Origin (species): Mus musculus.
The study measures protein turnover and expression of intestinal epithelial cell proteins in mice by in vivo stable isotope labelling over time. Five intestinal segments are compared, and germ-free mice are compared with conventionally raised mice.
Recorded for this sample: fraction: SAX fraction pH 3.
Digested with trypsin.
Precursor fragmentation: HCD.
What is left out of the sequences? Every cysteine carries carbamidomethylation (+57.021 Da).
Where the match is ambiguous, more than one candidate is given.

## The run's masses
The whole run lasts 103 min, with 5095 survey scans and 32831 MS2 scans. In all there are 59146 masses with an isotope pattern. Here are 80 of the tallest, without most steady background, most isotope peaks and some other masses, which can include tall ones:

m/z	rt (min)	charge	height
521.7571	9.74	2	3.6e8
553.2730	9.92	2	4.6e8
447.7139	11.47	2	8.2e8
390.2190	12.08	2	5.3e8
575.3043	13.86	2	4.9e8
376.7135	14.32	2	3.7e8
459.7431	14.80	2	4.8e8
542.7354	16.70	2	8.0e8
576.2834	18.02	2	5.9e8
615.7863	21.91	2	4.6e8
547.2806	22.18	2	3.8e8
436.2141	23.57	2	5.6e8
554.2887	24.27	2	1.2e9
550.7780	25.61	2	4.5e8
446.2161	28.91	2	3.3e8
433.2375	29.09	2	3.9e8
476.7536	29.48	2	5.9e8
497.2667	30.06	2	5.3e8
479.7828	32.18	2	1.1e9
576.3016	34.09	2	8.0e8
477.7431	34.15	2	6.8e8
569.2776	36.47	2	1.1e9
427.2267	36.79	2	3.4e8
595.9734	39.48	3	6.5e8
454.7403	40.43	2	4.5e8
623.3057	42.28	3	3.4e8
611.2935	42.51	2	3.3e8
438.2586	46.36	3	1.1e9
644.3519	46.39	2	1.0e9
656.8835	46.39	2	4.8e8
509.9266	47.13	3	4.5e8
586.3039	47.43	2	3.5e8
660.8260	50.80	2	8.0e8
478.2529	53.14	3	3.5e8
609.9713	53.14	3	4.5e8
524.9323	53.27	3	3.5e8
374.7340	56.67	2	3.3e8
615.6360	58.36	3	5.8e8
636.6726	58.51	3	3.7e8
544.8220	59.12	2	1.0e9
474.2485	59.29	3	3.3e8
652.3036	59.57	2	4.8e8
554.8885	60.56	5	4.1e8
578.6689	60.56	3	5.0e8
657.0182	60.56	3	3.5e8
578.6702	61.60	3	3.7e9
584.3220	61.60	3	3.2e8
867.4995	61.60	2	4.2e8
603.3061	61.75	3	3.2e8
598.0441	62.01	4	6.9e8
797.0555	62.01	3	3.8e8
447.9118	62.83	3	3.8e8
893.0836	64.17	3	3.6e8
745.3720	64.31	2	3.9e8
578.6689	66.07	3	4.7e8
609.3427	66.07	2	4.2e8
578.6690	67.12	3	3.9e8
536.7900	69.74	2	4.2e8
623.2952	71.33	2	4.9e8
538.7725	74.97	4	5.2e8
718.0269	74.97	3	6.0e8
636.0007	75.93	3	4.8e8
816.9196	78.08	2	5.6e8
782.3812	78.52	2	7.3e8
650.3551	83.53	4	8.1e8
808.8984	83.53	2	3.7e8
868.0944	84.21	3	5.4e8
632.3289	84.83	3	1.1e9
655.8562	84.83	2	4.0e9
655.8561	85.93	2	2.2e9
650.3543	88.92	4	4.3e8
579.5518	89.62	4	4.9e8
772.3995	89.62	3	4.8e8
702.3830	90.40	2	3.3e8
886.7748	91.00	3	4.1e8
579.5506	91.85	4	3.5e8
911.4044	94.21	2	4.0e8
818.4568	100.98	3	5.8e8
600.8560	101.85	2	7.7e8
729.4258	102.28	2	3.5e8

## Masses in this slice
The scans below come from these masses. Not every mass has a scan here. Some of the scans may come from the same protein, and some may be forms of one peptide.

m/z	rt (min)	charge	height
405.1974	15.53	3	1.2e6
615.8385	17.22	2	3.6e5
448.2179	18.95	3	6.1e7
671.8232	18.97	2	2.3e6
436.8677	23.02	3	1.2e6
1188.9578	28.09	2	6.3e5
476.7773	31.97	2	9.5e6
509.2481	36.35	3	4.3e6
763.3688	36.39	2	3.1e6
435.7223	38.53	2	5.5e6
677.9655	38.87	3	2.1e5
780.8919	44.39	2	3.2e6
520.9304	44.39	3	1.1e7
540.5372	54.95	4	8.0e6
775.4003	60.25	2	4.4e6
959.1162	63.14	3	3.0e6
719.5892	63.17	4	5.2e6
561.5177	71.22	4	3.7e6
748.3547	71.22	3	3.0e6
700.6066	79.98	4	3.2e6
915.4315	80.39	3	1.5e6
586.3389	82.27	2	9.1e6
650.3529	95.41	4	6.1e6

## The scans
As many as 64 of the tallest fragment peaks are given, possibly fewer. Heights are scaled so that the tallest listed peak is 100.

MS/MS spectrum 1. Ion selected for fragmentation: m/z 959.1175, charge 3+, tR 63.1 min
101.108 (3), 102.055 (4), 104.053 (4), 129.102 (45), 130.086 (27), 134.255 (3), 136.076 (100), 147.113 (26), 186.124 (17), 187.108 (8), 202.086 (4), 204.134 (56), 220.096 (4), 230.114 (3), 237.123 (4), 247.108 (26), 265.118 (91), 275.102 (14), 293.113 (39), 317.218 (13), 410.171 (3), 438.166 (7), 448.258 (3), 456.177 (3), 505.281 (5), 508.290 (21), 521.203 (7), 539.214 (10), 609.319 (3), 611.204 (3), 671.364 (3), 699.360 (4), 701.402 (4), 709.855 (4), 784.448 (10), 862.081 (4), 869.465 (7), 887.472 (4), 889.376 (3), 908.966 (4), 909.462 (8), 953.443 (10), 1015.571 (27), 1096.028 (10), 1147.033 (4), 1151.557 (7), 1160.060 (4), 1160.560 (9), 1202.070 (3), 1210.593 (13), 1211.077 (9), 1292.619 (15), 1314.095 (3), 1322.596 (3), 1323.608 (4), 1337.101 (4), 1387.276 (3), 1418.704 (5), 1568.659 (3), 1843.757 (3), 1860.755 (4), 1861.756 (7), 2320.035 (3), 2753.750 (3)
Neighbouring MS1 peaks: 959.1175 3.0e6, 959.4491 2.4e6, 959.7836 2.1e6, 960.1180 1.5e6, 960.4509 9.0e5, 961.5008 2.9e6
Fragment annotation: y1 +K at 147.113 | y2 +G at 204.134 | y3 +L at 317.218 | y4 +M at 448.258 | y5 +G at 505.281 | y7 +PV at 701.402 | y10 +GTR at 1015.571 | y10^2 at 508.290 | y12^2 +SD at 609.319 | y14 +SN at 1418.704 | y14^2 at 709.855 | y17^2 +REI at 908.966 | y20^2 +NME at 1096.028 | y21^2 +Q at 1160.060 | y22^2 +T at 1210.593 | b2 +EY at 293.113 | b3 +Y at 456.177 | b15 at 1860.755 | y1-18 at 129.102 | y1-17 at 130.086 | y2-18 at 186.124 | y2-17 at 187.108 | y21-17^2 at 1151.557 | y22-17^2 at 1202.070 | b2-18 at 275.102 | b3-18 at 438.166 | b4-18 at 539.214 | b15-17 at 1843.757 | a1 at 102.055 | a2 at 265.118 | parent-17^3 at 953.443 | int TQ at 230.114 | immonium K at 101.108 | immonium M at 104.053 | immonium Y at 136.076 | y21^2 iso1 at 1160.560 | b15 iso1 at 1861.756
Candidates, best first:
  EYYTQNMEREISNSDGTRPVGMLGK	almost certain

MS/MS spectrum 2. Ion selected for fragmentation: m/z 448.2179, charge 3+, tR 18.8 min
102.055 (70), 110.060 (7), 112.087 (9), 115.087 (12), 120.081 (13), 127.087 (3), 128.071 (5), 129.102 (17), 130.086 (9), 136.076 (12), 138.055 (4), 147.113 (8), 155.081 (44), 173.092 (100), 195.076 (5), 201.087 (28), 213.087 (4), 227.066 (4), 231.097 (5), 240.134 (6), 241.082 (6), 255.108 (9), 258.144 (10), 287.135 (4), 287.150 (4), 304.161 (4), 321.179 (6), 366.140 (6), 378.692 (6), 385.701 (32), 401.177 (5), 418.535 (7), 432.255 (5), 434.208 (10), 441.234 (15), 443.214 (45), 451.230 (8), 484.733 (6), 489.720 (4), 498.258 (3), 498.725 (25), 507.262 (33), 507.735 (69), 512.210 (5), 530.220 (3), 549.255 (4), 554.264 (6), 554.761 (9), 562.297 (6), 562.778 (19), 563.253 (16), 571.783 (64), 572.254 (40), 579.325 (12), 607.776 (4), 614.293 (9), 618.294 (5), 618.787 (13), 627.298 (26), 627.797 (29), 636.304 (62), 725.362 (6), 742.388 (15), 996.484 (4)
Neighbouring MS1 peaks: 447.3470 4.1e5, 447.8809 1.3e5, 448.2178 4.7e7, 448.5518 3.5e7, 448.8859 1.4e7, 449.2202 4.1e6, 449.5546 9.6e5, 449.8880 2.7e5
Fragment annotation: y1 +K at 147.113 | y3 +RE at 432.255 | y4 +F at 579.325 | y5 +Y at 742.388 | y7^2 +DR at 507.262 | y8^2 +E at 571.783 | y9^2 +E at 636.304 | b2 +AE at 201.087 | y1-18 at 129.102 | y1-17 at 130.086 | y2-18 at 258.144 | y4-17 at 562.297 | y5-17 at 725.362 | y6-17^2 at 441.234 | y7-17 at 996.484 | y7-18^2 at 498.258 | y8-18^2 at 562.778 | y9-18^2 at 627.298 | y9-17^2 at 627.797 | a2 at 173.092 | int EDR at 401.177 | int EEDR at 530.220 | immonium E at 102.055 | immonium R-17 at 112.087 | immonium F at 120.081 | immonium Y at 136.076
Candidates, best first:
  AEEDRYFREK	almost certain

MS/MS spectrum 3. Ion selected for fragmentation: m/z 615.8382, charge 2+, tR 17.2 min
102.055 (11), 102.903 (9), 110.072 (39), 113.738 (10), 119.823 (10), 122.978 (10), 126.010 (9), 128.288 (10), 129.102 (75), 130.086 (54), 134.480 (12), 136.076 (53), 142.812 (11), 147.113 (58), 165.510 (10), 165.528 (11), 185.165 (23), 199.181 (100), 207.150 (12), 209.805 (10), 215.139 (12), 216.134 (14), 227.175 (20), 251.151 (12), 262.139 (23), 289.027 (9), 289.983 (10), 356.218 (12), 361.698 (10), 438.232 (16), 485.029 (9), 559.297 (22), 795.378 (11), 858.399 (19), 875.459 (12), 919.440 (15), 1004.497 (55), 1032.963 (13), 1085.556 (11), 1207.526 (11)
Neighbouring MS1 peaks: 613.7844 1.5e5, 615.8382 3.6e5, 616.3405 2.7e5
Fragment annotation: y1 +K at 147.113 | y2 +D at 262.139 | y7 at 875.459 | y7^2 at 438.232 | y8 +E at 1004.497 | y9^2 +L at 559.297 | b2 +IL at 227.175 | b3 +E at 356.218 | y1-18 at 129.102 | y1-17 at 130.086 | a2 at 199.181 | immonium E at 102.055
Candidates, best first:
  ILETRLENDK	almost certain

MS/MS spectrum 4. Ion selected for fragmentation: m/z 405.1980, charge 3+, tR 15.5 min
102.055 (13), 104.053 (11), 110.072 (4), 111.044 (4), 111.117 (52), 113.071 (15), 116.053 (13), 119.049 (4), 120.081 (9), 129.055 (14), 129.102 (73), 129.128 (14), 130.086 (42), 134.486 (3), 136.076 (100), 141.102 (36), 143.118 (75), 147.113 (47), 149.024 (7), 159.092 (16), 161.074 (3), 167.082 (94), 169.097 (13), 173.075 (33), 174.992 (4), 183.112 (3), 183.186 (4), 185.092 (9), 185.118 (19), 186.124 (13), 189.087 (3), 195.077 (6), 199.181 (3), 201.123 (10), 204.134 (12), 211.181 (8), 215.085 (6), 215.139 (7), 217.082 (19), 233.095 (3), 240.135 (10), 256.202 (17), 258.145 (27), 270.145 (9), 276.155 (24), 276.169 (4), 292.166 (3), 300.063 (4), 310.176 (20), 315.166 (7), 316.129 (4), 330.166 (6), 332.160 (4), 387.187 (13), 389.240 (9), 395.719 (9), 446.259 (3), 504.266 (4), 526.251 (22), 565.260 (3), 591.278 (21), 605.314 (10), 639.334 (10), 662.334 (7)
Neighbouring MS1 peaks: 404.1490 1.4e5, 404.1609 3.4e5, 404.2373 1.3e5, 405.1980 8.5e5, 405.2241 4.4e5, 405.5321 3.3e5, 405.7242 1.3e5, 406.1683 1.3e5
Fragment annotation: nothing assigned
Candidates, best first: none found

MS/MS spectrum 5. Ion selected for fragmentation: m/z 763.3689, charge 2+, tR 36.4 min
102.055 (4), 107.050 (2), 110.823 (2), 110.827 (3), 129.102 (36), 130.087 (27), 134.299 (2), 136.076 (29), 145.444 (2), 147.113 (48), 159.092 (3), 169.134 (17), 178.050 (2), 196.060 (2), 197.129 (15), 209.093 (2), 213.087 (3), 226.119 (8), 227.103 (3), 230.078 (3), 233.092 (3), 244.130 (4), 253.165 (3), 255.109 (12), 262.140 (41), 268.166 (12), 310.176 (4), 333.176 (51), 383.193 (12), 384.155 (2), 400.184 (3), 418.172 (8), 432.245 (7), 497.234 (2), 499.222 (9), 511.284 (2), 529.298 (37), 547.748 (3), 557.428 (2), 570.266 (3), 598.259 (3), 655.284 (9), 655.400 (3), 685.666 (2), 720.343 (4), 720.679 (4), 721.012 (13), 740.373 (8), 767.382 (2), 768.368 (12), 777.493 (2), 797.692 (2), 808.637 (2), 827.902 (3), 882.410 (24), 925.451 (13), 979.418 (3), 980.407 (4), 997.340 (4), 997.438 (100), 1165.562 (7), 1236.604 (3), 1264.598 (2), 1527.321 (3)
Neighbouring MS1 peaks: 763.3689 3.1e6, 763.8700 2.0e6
Fragment annotation: y1 +K at 147.113 | y2 +D at 262.140 | y3 +A at 333.176 | y4 +V at 432.245 | y5 +P at 529.298 | b4 at 598.259 | b5 +G at 655.284 | b6 +I at 768.368 | b7 +N at 882.410 | b8 +D at 997.438 | b8^2 at 499.222 | b9^2 +P at 547.748 | b11 +VA at 1264.598 | y1-18 at 129.102 | y1-17 at 130.087 | y2-18 at 244.130 | y5-18 at 511.284 | b2-17 at 255.109 | b3-17 at 418.172 | b8-18 at 979.418 | b8-17 at 980.407 | a4 at 570.266 | a6 at 740.373 | a11 at 1236.604 | int PV-28 at 169.134 | int PV at 197.129 | int DP at 213.087 | int ND at 230.078 | int PVA at 268.166 | int DPVA at 383.193 | int YYG at 384.155 | int GIND at 400.184 | immonium Y at 136.076
Candidates, best first:
  DRYYGINDPVADK	almost certain

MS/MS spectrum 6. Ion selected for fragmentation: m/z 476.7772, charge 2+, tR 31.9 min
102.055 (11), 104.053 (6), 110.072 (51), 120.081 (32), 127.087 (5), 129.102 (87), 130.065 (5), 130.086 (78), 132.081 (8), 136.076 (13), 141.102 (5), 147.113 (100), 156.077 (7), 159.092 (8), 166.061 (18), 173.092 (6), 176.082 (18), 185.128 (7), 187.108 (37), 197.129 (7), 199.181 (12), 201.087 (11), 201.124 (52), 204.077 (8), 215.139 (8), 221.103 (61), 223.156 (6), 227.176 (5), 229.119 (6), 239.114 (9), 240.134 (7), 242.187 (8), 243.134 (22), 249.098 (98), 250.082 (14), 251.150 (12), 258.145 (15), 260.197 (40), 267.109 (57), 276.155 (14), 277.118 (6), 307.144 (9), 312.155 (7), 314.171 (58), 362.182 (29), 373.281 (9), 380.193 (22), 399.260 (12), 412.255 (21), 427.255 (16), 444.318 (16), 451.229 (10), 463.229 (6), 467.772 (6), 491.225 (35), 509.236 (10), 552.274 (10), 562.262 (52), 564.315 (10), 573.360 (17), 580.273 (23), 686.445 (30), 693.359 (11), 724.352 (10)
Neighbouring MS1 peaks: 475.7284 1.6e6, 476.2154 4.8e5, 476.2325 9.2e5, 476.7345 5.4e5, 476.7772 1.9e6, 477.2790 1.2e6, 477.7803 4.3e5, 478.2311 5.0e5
Fragment annotation: y1 +K at 147.113 | y2 +L at 260.197 | y3 +L at 373.281 | y4 +A at 444.318 | y5 +E at 573.360 | y6 +L at 686.445 | y7^2 +H at 412.255 | b2 +EH at 267.109 | b3 +L at 380.193 | b4 +E at 509.236 | b5 +A at 580.273 | b6 +L at 693.359 | y1-18 at 129.102 | y1-17 at 130.086 | y2-18 at 242.187 | b2-18 at 249.098 | b3-18 at 362.182 | b4-18 at 491.225 | b5-18 at 562.262 | a1 at 102.055 | a2 at 239.114 | a5 at 552.274 | parent-18^2 at 467.772 | int EA-28 at 173.092 | int AL at 185.128 | int LL-28 at 199.181 | int EA at 201.087 | int LE-28 at 215.139 | int HL-28 at 223.156 | int LL at 227.176 | int LE at 243.134 | int HL at 251.150 | int LEA at 314.171 | int LEAL at 427.255 | int HLEA at 451.229 | immonium H at 110.072
Candidates, best first:
  EHLEALLK	almost certain

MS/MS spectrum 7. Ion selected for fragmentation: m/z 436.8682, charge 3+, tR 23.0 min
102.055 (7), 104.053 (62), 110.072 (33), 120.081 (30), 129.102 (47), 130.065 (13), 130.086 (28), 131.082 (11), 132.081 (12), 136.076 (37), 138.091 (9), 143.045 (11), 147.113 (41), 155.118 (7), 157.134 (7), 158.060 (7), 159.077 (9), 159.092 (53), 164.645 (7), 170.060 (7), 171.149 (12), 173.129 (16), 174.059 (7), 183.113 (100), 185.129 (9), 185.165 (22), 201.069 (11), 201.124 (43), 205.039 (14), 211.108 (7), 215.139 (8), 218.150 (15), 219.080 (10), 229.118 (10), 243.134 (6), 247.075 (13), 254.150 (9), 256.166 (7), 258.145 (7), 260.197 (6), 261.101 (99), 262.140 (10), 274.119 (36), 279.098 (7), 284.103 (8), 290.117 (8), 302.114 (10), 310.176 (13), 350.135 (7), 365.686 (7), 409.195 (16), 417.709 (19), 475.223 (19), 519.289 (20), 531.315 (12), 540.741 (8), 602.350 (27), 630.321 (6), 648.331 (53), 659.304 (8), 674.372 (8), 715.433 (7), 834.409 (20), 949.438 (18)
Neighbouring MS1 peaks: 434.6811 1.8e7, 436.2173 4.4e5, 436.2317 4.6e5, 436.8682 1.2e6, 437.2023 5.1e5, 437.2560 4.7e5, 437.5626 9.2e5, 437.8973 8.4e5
Fragment annotation: y1 +K at 147.113 | y4 +ERS at 519.289 | y5 +E at 648.331 | y6 +W at 834.409 | y6^2 at 417.709 | y7 +D at 949.438 | y7^2 at 475.223 | y8^2 +M at 540.741 | b2 +EV at 229.118 | y1-18 at 129.102 | y1-17 at 130.086 | y5-18 at 630.321 | y6-17^2 at 409.195 | b2-18 at 211.108 | a1 at 102.055 | a2 at 201.124 | immonium M at 104.053 | immonium W at 159.092
Candidates, best first:
  EVMDWEERSK	almost certain

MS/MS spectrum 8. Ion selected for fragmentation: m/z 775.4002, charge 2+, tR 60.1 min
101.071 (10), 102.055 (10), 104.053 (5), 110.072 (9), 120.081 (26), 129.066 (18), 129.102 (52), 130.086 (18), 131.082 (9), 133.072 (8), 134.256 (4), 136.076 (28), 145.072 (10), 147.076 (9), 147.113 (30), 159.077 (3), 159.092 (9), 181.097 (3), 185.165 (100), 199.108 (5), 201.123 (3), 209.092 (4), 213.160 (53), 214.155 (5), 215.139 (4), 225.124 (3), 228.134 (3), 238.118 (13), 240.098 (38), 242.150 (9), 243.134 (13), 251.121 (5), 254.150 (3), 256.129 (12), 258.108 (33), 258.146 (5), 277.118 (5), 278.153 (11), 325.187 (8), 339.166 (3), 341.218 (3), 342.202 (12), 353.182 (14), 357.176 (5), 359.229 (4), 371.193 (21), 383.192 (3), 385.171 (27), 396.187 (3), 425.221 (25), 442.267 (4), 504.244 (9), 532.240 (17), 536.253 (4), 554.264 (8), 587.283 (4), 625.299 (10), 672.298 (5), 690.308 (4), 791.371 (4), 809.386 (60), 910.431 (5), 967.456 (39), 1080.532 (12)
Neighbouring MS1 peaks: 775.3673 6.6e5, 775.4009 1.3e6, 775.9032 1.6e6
Fragment annotation: y1 +K at 147.113 | y2 +M at 278.153 | y3 +F at 425.221 | y4 +E at 554.264 | y5 +A at 625.299 | y7 +PS at 809.386 | y8 +T at 910.431 | y9 +G at 967.456 | y10 +L at 1080.532 | b2 +VI at 213.160 | b3 +E at 342.202 | y1-18 at 129.102 | y1-17 at 130.086 | y4-18 at 536.253 | y7-18 at 791.371 | y7-18^2 at 396.187 | a2 at 185.165 | int GT-28 at 131.082 | int GT at 159.077 | int TP-18 at 181.097 | int TP at 199.108 | int QL-28 at 214.155 | int IE-28 at 215.139 | int IE-18 at 225.124 | int GTP-18 at 238.118 | int EQ-18 at 240.098 | int QL at 242.150 | int IE at 243.134 | int GTP at 256.129 | int EQ at 258.108 | int EF at 277.118 | int IEQ-18 at 353.182 | int TPSA at 357.176 | int IEQ at 371.193 | int PSAE at 385.171 | int PSAEF at 532.240 | immonium Q at 101.071 | immonium E at 102.055 | immonium M at 104.053 | immonium F at 120.081
Candidates, best first:
  VIEQLGTPSAEFMK	almost certain

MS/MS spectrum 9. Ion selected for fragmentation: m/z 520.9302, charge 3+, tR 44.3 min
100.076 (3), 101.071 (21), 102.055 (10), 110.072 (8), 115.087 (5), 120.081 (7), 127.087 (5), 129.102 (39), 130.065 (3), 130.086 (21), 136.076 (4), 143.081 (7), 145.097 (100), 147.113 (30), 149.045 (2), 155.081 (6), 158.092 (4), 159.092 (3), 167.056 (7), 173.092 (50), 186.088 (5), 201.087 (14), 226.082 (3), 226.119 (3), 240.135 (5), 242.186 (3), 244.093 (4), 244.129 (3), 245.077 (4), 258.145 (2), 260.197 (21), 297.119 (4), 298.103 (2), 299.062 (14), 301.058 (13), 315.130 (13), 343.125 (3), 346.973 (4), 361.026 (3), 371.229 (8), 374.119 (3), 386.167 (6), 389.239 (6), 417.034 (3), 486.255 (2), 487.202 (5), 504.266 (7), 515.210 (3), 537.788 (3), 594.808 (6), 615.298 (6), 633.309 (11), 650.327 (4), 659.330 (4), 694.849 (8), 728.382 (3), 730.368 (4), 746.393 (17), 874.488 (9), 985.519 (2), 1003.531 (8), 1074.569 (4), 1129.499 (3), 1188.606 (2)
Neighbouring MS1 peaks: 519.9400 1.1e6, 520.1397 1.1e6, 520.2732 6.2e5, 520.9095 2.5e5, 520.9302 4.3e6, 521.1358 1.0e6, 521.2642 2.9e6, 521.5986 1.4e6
Fragment annotation: y1 +K at 147.113 | y2 +L at 260.197 | y3 +E at 389.239 | y4 +D at 504.266 | y5 +E at 633.309 | y6 +I at 746.393 | y7 +K at 874.488 | y8 +E at 1003.531 | y9 +A at 1074.569 | y9^2 at 537.788 | y10 +N at 1188.606 | y10^2 at 594.808 | y11^2 +E at 659.330 | y12^2 +A at 694.849 | y13^2 +A at 730.368 | b2 +TA at 173.092 | b3 +A at 244.129 | y1-18 at 129.102 | y1-17 at 130.086 | y2-18 at 242.186 | y3-18 at 371.229 | y4-18 at 486.255 | y5-18 at 615.298 | y6-18 at 728.382 | y8-18 at 985.519 | y11-18^2 at 650.327 | b2-18 at 155.081 | b3-18 at 226.119 | a2 at 145.097 | int AA-28 at 115.087 | int AA at 143.081 | int NA-28 at 158.092 | int NA at 186.088 | int AE at 201.087 | int EN-18 at 226.082 | int EK-18 at 240.135 | int EN at 244.093 | int ED at 245.077 | int EK at 258.145 | int AEN-18 at 297.119 | int AEN at 315.130 | int EDE at 374.119 | int AAEN at 386.167 | int IEDE at 487.202 | immonium E at 102.055
Candidates, best first:
  TAAENAEKIEDELK	almost certain

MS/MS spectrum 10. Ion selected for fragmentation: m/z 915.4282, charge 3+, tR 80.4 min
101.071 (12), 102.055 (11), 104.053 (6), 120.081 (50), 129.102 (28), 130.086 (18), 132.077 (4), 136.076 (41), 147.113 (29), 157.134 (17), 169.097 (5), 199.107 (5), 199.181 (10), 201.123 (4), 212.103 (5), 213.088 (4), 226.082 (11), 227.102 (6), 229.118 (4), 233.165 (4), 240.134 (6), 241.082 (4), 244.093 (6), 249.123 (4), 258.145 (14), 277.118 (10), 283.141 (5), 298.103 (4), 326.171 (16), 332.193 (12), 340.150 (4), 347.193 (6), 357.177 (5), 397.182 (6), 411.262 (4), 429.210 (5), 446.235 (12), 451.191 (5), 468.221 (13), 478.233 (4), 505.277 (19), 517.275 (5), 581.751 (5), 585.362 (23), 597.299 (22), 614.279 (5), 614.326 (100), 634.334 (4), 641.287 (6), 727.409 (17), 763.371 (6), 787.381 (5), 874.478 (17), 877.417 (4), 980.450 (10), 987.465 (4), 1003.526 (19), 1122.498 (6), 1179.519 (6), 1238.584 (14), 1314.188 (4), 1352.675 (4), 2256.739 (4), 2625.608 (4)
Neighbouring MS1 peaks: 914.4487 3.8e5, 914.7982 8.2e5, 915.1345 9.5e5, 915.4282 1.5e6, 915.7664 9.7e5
Fragment annotation: y1 +K at 147.113 | y3 +NA at 332.193 | y4 +N at 446.235 | y5 +A at 517.275 | y6 +P at 614.326 | y7 +L at 727.409 | y8 +F at 874.478 | y9 +E at 1003.526 | b5 at 634.334 | b6 +E at 763.371 | b7 +N at 877.417 | b9 +MN at 1122.498 | b10 +G at 1179.519 | y1-18 at 129.102 | y1-17 at 130.086 | y2-17 at 201.123 | y4-17 at 429.210 | y6-17 at 597.299 | b10-17^2 at 581.751 | int PA at 169.097 | int EN-18 at 226.082 | int VE at 229.118 | int EN at 244.093 | int FE-28 at 249.123 | int FE at 277.118 | int PAN at 283.141 | int LEN at 357.177 | int PANN at 397.182 | int PANNA at 468.221 | immonium E at 102.055 | immonium M at 104.053 | immonium F at 120.081 | immonium Y at 136.076
Candidates, best first:
  YNSRLENMNGFEEGVEFLPANNAK with an M+1 precursor	almost certain

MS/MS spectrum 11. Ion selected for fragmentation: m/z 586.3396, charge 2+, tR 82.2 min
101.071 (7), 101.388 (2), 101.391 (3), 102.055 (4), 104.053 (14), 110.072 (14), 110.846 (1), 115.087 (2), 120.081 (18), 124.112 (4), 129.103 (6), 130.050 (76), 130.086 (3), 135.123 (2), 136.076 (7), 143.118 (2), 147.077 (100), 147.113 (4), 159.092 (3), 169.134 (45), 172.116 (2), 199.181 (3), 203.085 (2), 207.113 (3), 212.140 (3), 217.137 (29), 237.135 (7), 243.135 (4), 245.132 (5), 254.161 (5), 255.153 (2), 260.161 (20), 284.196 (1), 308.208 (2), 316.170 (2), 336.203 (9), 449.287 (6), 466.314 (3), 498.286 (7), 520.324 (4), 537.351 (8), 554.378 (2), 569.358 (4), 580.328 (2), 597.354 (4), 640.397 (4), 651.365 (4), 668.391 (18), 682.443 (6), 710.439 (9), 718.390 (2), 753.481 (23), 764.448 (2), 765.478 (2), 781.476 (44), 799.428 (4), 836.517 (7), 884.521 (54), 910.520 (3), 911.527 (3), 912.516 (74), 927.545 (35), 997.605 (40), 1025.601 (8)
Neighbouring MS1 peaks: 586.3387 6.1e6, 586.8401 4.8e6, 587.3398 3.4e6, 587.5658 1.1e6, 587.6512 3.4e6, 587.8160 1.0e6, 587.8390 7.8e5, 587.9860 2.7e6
Fragment annotation: y1 +Q at 147.077 | y2 +I at 260.161 | y8 at 927.545 | b2 +LM at 245.132 | b4 +PR at 498.286 | b5 +V at 597.354 | b6 +L at 710.439 | b7 +A at 781.476 | b8 +M at 912.516 | b9 +I at 1025.601 | y1-17 at 130.050 | y2-17 at 243.135 | y8-17 at 910.520 | b5-17 at 580.328 | b7-17 at 764.448 | a2 at 217.137 | a5 at 569.358 | a6 at 682.443 | a7 at 753.481 | a8 at 884.521 | a9 at 997.605 | int AM at 203.085 | int PR at 254.161 | int VLA at 284.196 | int LAM at 316.170 | int PRVL at 466.314 | int PRVLA at 537.351 | int PRVLAM at 668.391 | immonium Q at 101.071 | immonium M at 104.053 | y8-17 iso1 at 911.527
Candidates, best first:
  LMPRVLAMIQ	almost certain

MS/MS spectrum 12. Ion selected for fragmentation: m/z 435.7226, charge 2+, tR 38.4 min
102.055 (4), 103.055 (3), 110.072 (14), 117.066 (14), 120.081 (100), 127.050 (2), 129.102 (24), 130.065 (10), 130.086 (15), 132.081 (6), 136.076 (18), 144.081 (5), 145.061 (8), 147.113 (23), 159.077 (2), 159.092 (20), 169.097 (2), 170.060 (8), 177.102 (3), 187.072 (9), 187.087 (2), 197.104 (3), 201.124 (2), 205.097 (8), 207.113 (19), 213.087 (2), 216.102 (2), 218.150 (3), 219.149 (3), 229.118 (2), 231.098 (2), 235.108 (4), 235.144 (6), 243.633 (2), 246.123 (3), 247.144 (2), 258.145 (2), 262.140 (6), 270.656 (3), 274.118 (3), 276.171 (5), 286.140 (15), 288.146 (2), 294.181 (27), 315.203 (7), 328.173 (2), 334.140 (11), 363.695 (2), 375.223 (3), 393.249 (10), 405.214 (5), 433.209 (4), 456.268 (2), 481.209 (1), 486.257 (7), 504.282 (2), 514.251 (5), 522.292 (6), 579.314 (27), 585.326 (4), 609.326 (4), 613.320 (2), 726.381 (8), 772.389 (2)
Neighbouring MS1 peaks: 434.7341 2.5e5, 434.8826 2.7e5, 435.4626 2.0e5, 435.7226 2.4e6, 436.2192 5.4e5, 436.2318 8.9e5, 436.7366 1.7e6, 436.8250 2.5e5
Fragment annotation: y1 +K at 147.113 | y2 +F at 294.181 | y3 +V at 393.249 | y4 +E at 522.292 | y5 +G at 579.314 | y6 +F at 726.381 | y6^2 at 363.695 | b2 +GS at 145.061 | y1-18 at 129.102 | y1-17 at 130.086 | y2-18 at 276.171 | y4-18 at 504.282 | b2-18 at 127.050 | b3-18 at 274.118 | a2 at 117.066 | int GE-28 at 159.077 | int FG-28 at 177.102 | int GE at 187.072 | int EV-28 at 201.124 | int FG at 205.097 | int SF-28 at 207.113 | int VF-28 at 219.149 | int EV at 229.118 | int SF at 235.108 | int VF at 247.144 | int GEV at 286.140 | int FGE at 334.140 | int FGEV at 433.209 | immonium E at 102.055 | immonium F at 120.081
Candidates, best first:
  GSFGEVFK	almost certain

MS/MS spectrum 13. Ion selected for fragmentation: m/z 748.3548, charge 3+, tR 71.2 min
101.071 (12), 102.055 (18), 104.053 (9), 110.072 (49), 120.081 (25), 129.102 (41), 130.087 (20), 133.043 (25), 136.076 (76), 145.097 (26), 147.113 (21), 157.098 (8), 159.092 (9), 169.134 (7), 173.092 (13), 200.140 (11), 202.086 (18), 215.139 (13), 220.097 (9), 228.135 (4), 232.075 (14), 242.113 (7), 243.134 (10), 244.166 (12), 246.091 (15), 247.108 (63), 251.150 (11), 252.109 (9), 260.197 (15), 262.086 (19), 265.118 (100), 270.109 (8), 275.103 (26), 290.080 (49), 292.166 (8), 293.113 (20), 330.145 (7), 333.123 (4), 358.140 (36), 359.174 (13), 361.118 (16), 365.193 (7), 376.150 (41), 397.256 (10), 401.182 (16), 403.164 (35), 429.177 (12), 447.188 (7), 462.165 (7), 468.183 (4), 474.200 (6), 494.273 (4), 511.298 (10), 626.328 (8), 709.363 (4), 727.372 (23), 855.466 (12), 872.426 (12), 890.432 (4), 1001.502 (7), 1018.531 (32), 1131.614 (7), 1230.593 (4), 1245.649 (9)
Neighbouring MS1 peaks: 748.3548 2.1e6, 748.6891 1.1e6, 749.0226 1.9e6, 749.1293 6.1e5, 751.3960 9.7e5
Fragment annotation: y1 +K at 147.113 | y2 +L at 260.197 | y3 +H at 397.256 | y4 +N at 511.298 | y5 +D at 626.328 | y6 +T at 727.372 | y7 +K at 855.466 | y8 +Y at 1018.531 | y9 +I at 1131.614 | y10 +N at 1245.649 | b2 +EY at 293.113 | y1-18 at 129.102 | y1-17 at 130.087 | y4-17 at 494.273 | y6-18 at 709.363 | y8-17 at 1001.502 | b2-18 at 275.103 | b3-18 at 376.150 | b4-18 at 447.188 | a1 at 102.055 | a2 at 265.118 | int TA-28 at 145.097 | int TA at 173.092 | int NI-28 at 200.140 | int EL-28 at 215.139 | int NI at 228.135 | int AC at 232.075 | int EL at 243.134 | int MN at 246.091 | int HL at 251.150 | int NH at 252.109 | int CE-28 at 262.086 | int CE at 290.080 | int YK at 292.166 | int TAC at 333.123 | int LMN at 359.174 | int ACE at 361.118 | int NHL at 365.193 | int CEL at 403.164 | int TACE at 462.165 | int TDNH at 468.183 | int ACEL at 474.200 | immonium M at 104.053 | immonium H at 110.072 | immonium C(cam) at 133.043 | immonium Y at 136.076
Candidates, best first:
  EYTACELMNIYKTDNHLK	almost certain

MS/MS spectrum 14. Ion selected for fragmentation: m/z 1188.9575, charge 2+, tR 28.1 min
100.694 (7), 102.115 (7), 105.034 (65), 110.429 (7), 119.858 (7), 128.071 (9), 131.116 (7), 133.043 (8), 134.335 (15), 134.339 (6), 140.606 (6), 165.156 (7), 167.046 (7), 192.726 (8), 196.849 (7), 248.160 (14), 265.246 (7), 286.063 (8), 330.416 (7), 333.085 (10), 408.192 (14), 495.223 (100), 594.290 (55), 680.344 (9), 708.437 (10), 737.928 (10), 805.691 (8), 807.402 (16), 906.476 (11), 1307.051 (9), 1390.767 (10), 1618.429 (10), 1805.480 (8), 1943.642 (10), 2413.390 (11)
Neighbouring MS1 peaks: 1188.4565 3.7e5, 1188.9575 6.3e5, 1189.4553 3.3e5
Fragment annotation: y2 +TK at 248.160 | y3 +C at 408.192 | y4 +S at 495.223 | y5 +V at 594.290 | y7 +NV at 807.402 | y8 +V at 906.476 | int CGD at 333.085 | immonium C(cam) at 133.043
Candidates, best first:
  DNCGDGSDEASCDSVNVVSCTK with an M+1 precursor	highly likely

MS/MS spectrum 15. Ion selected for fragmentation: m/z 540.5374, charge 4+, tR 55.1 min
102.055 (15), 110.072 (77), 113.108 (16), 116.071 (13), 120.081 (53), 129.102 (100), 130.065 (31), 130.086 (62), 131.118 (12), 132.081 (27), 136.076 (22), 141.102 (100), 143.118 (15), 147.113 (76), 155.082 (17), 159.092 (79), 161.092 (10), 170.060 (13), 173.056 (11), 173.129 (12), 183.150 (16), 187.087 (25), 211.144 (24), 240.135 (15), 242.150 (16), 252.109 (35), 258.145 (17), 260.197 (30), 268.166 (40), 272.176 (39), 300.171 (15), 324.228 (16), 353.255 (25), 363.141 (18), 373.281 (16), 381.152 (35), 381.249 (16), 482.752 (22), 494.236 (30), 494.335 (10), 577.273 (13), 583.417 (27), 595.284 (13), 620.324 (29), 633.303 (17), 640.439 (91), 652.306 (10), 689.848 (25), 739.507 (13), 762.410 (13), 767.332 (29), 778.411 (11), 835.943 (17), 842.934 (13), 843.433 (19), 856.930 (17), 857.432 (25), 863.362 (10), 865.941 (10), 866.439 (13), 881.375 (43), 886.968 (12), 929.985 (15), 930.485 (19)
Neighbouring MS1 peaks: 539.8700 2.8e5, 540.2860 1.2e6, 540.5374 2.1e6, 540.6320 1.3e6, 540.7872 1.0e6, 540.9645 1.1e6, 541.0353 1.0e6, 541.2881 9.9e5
Fragment annotation: nothing assigned
Candidates, best first: not identified

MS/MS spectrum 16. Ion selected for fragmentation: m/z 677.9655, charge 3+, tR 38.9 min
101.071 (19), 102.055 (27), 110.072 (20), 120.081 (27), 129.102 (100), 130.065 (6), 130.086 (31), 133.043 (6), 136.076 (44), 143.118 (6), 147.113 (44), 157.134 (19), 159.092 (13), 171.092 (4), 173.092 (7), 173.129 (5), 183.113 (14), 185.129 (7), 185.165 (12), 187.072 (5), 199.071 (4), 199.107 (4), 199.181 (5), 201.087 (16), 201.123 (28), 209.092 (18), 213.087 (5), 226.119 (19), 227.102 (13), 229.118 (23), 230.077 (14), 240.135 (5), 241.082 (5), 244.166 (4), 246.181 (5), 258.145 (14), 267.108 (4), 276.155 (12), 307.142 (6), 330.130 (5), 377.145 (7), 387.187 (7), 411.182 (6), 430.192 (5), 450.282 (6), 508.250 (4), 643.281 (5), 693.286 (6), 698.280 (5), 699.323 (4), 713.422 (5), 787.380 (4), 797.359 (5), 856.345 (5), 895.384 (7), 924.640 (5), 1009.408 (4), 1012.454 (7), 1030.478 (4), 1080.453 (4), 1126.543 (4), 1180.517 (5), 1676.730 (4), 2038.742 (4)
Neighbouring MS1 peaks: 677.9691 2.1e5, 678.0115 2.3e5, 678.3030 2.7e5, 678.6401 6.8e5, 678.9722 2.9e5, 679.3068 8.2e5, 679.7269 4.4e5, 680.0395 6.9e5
Fragment annotation: nothing assigned
Candidates, best first: unidentified

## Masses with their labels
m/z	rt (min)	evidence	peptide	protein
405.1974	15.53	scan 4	unassigned	-
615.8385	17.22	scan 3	ILETRLENDK	Cog6
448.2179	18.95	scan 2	AEEDRYFREK	Atp5if1
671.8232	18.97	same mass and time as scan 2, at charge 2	AEEDRYFREK	Atp5if1
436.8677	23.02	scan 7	EVMDWEERSK	Mapk9
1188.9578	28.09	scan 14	DNCGDGSDEASCDSVNVVSCTK with an M+1 precursor	St14
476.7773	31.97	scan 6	EHLEALLK	Cog6
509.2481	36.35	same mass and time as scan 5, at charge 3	DRYYGINDPVADK	Rbm22
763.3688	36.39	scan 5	DRYYGINDPVADK	Rbm22
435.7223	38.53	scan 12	GSFGEVFK	Stk24 (or a close relative)
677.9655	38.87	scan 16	unassigned	-
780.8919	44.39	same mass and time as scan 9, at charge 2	TAAENAEKIEDELK	Lrrfip2
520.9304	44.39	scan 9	TAAENAEKIEDELK	Lrrfip2
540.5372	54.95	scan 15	unassigned	-
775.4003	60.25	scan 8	VIEQLGTPSAEFMK	Mapk9
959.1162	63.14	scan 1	EYYTQNMEREISNSDGTRPVGMLGK	Rbm22
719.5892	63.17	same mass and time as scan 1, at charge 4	EYYTQNMEREISNSDGTRPVGMLGK	Rbm22
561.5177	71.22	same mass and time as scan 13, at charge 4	EYTACELMNIYKTDNHLK	Farsb
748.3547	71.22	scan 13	EYTACELMNIYKTDNHLK	Farsb
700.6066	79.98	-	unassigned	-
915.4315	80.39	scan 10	YNSRLENMNGFEEGVEFLPANNAK with an M+1 precursor	St14
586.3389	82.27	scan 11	LMPRVLAMIQ	Gstt1
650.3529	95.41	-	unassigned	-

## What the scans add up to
- Scans 1 and 5: 2 peptides of Pre-mRNA-splicing factor RBM22 (Rbm22, Q8BHS3). These scans cover residues 115-139 and 200-212 of its 420 residues.
- Scans 3 and 6: 2 peptides of Conserved oligomeric Golgi complex subunit 6 (Cog6, Q8R3I3). These scans cover residues 42-51 and 324-331 of its 657 residues.
- Scans 7 and 8: 2 peptides of Mitogen-activated protein kinase 9 (Mapk9, Q9WTU6). These scans cover residues 237-250 and 359-368 of its 423 residues.
- Scans 10 and 14: 2 peptides of Suppressor of tumorigenicity 14 protein homolog (St14, P56677). These scans cover residues 22-45 and 548-569 of its 855 residues.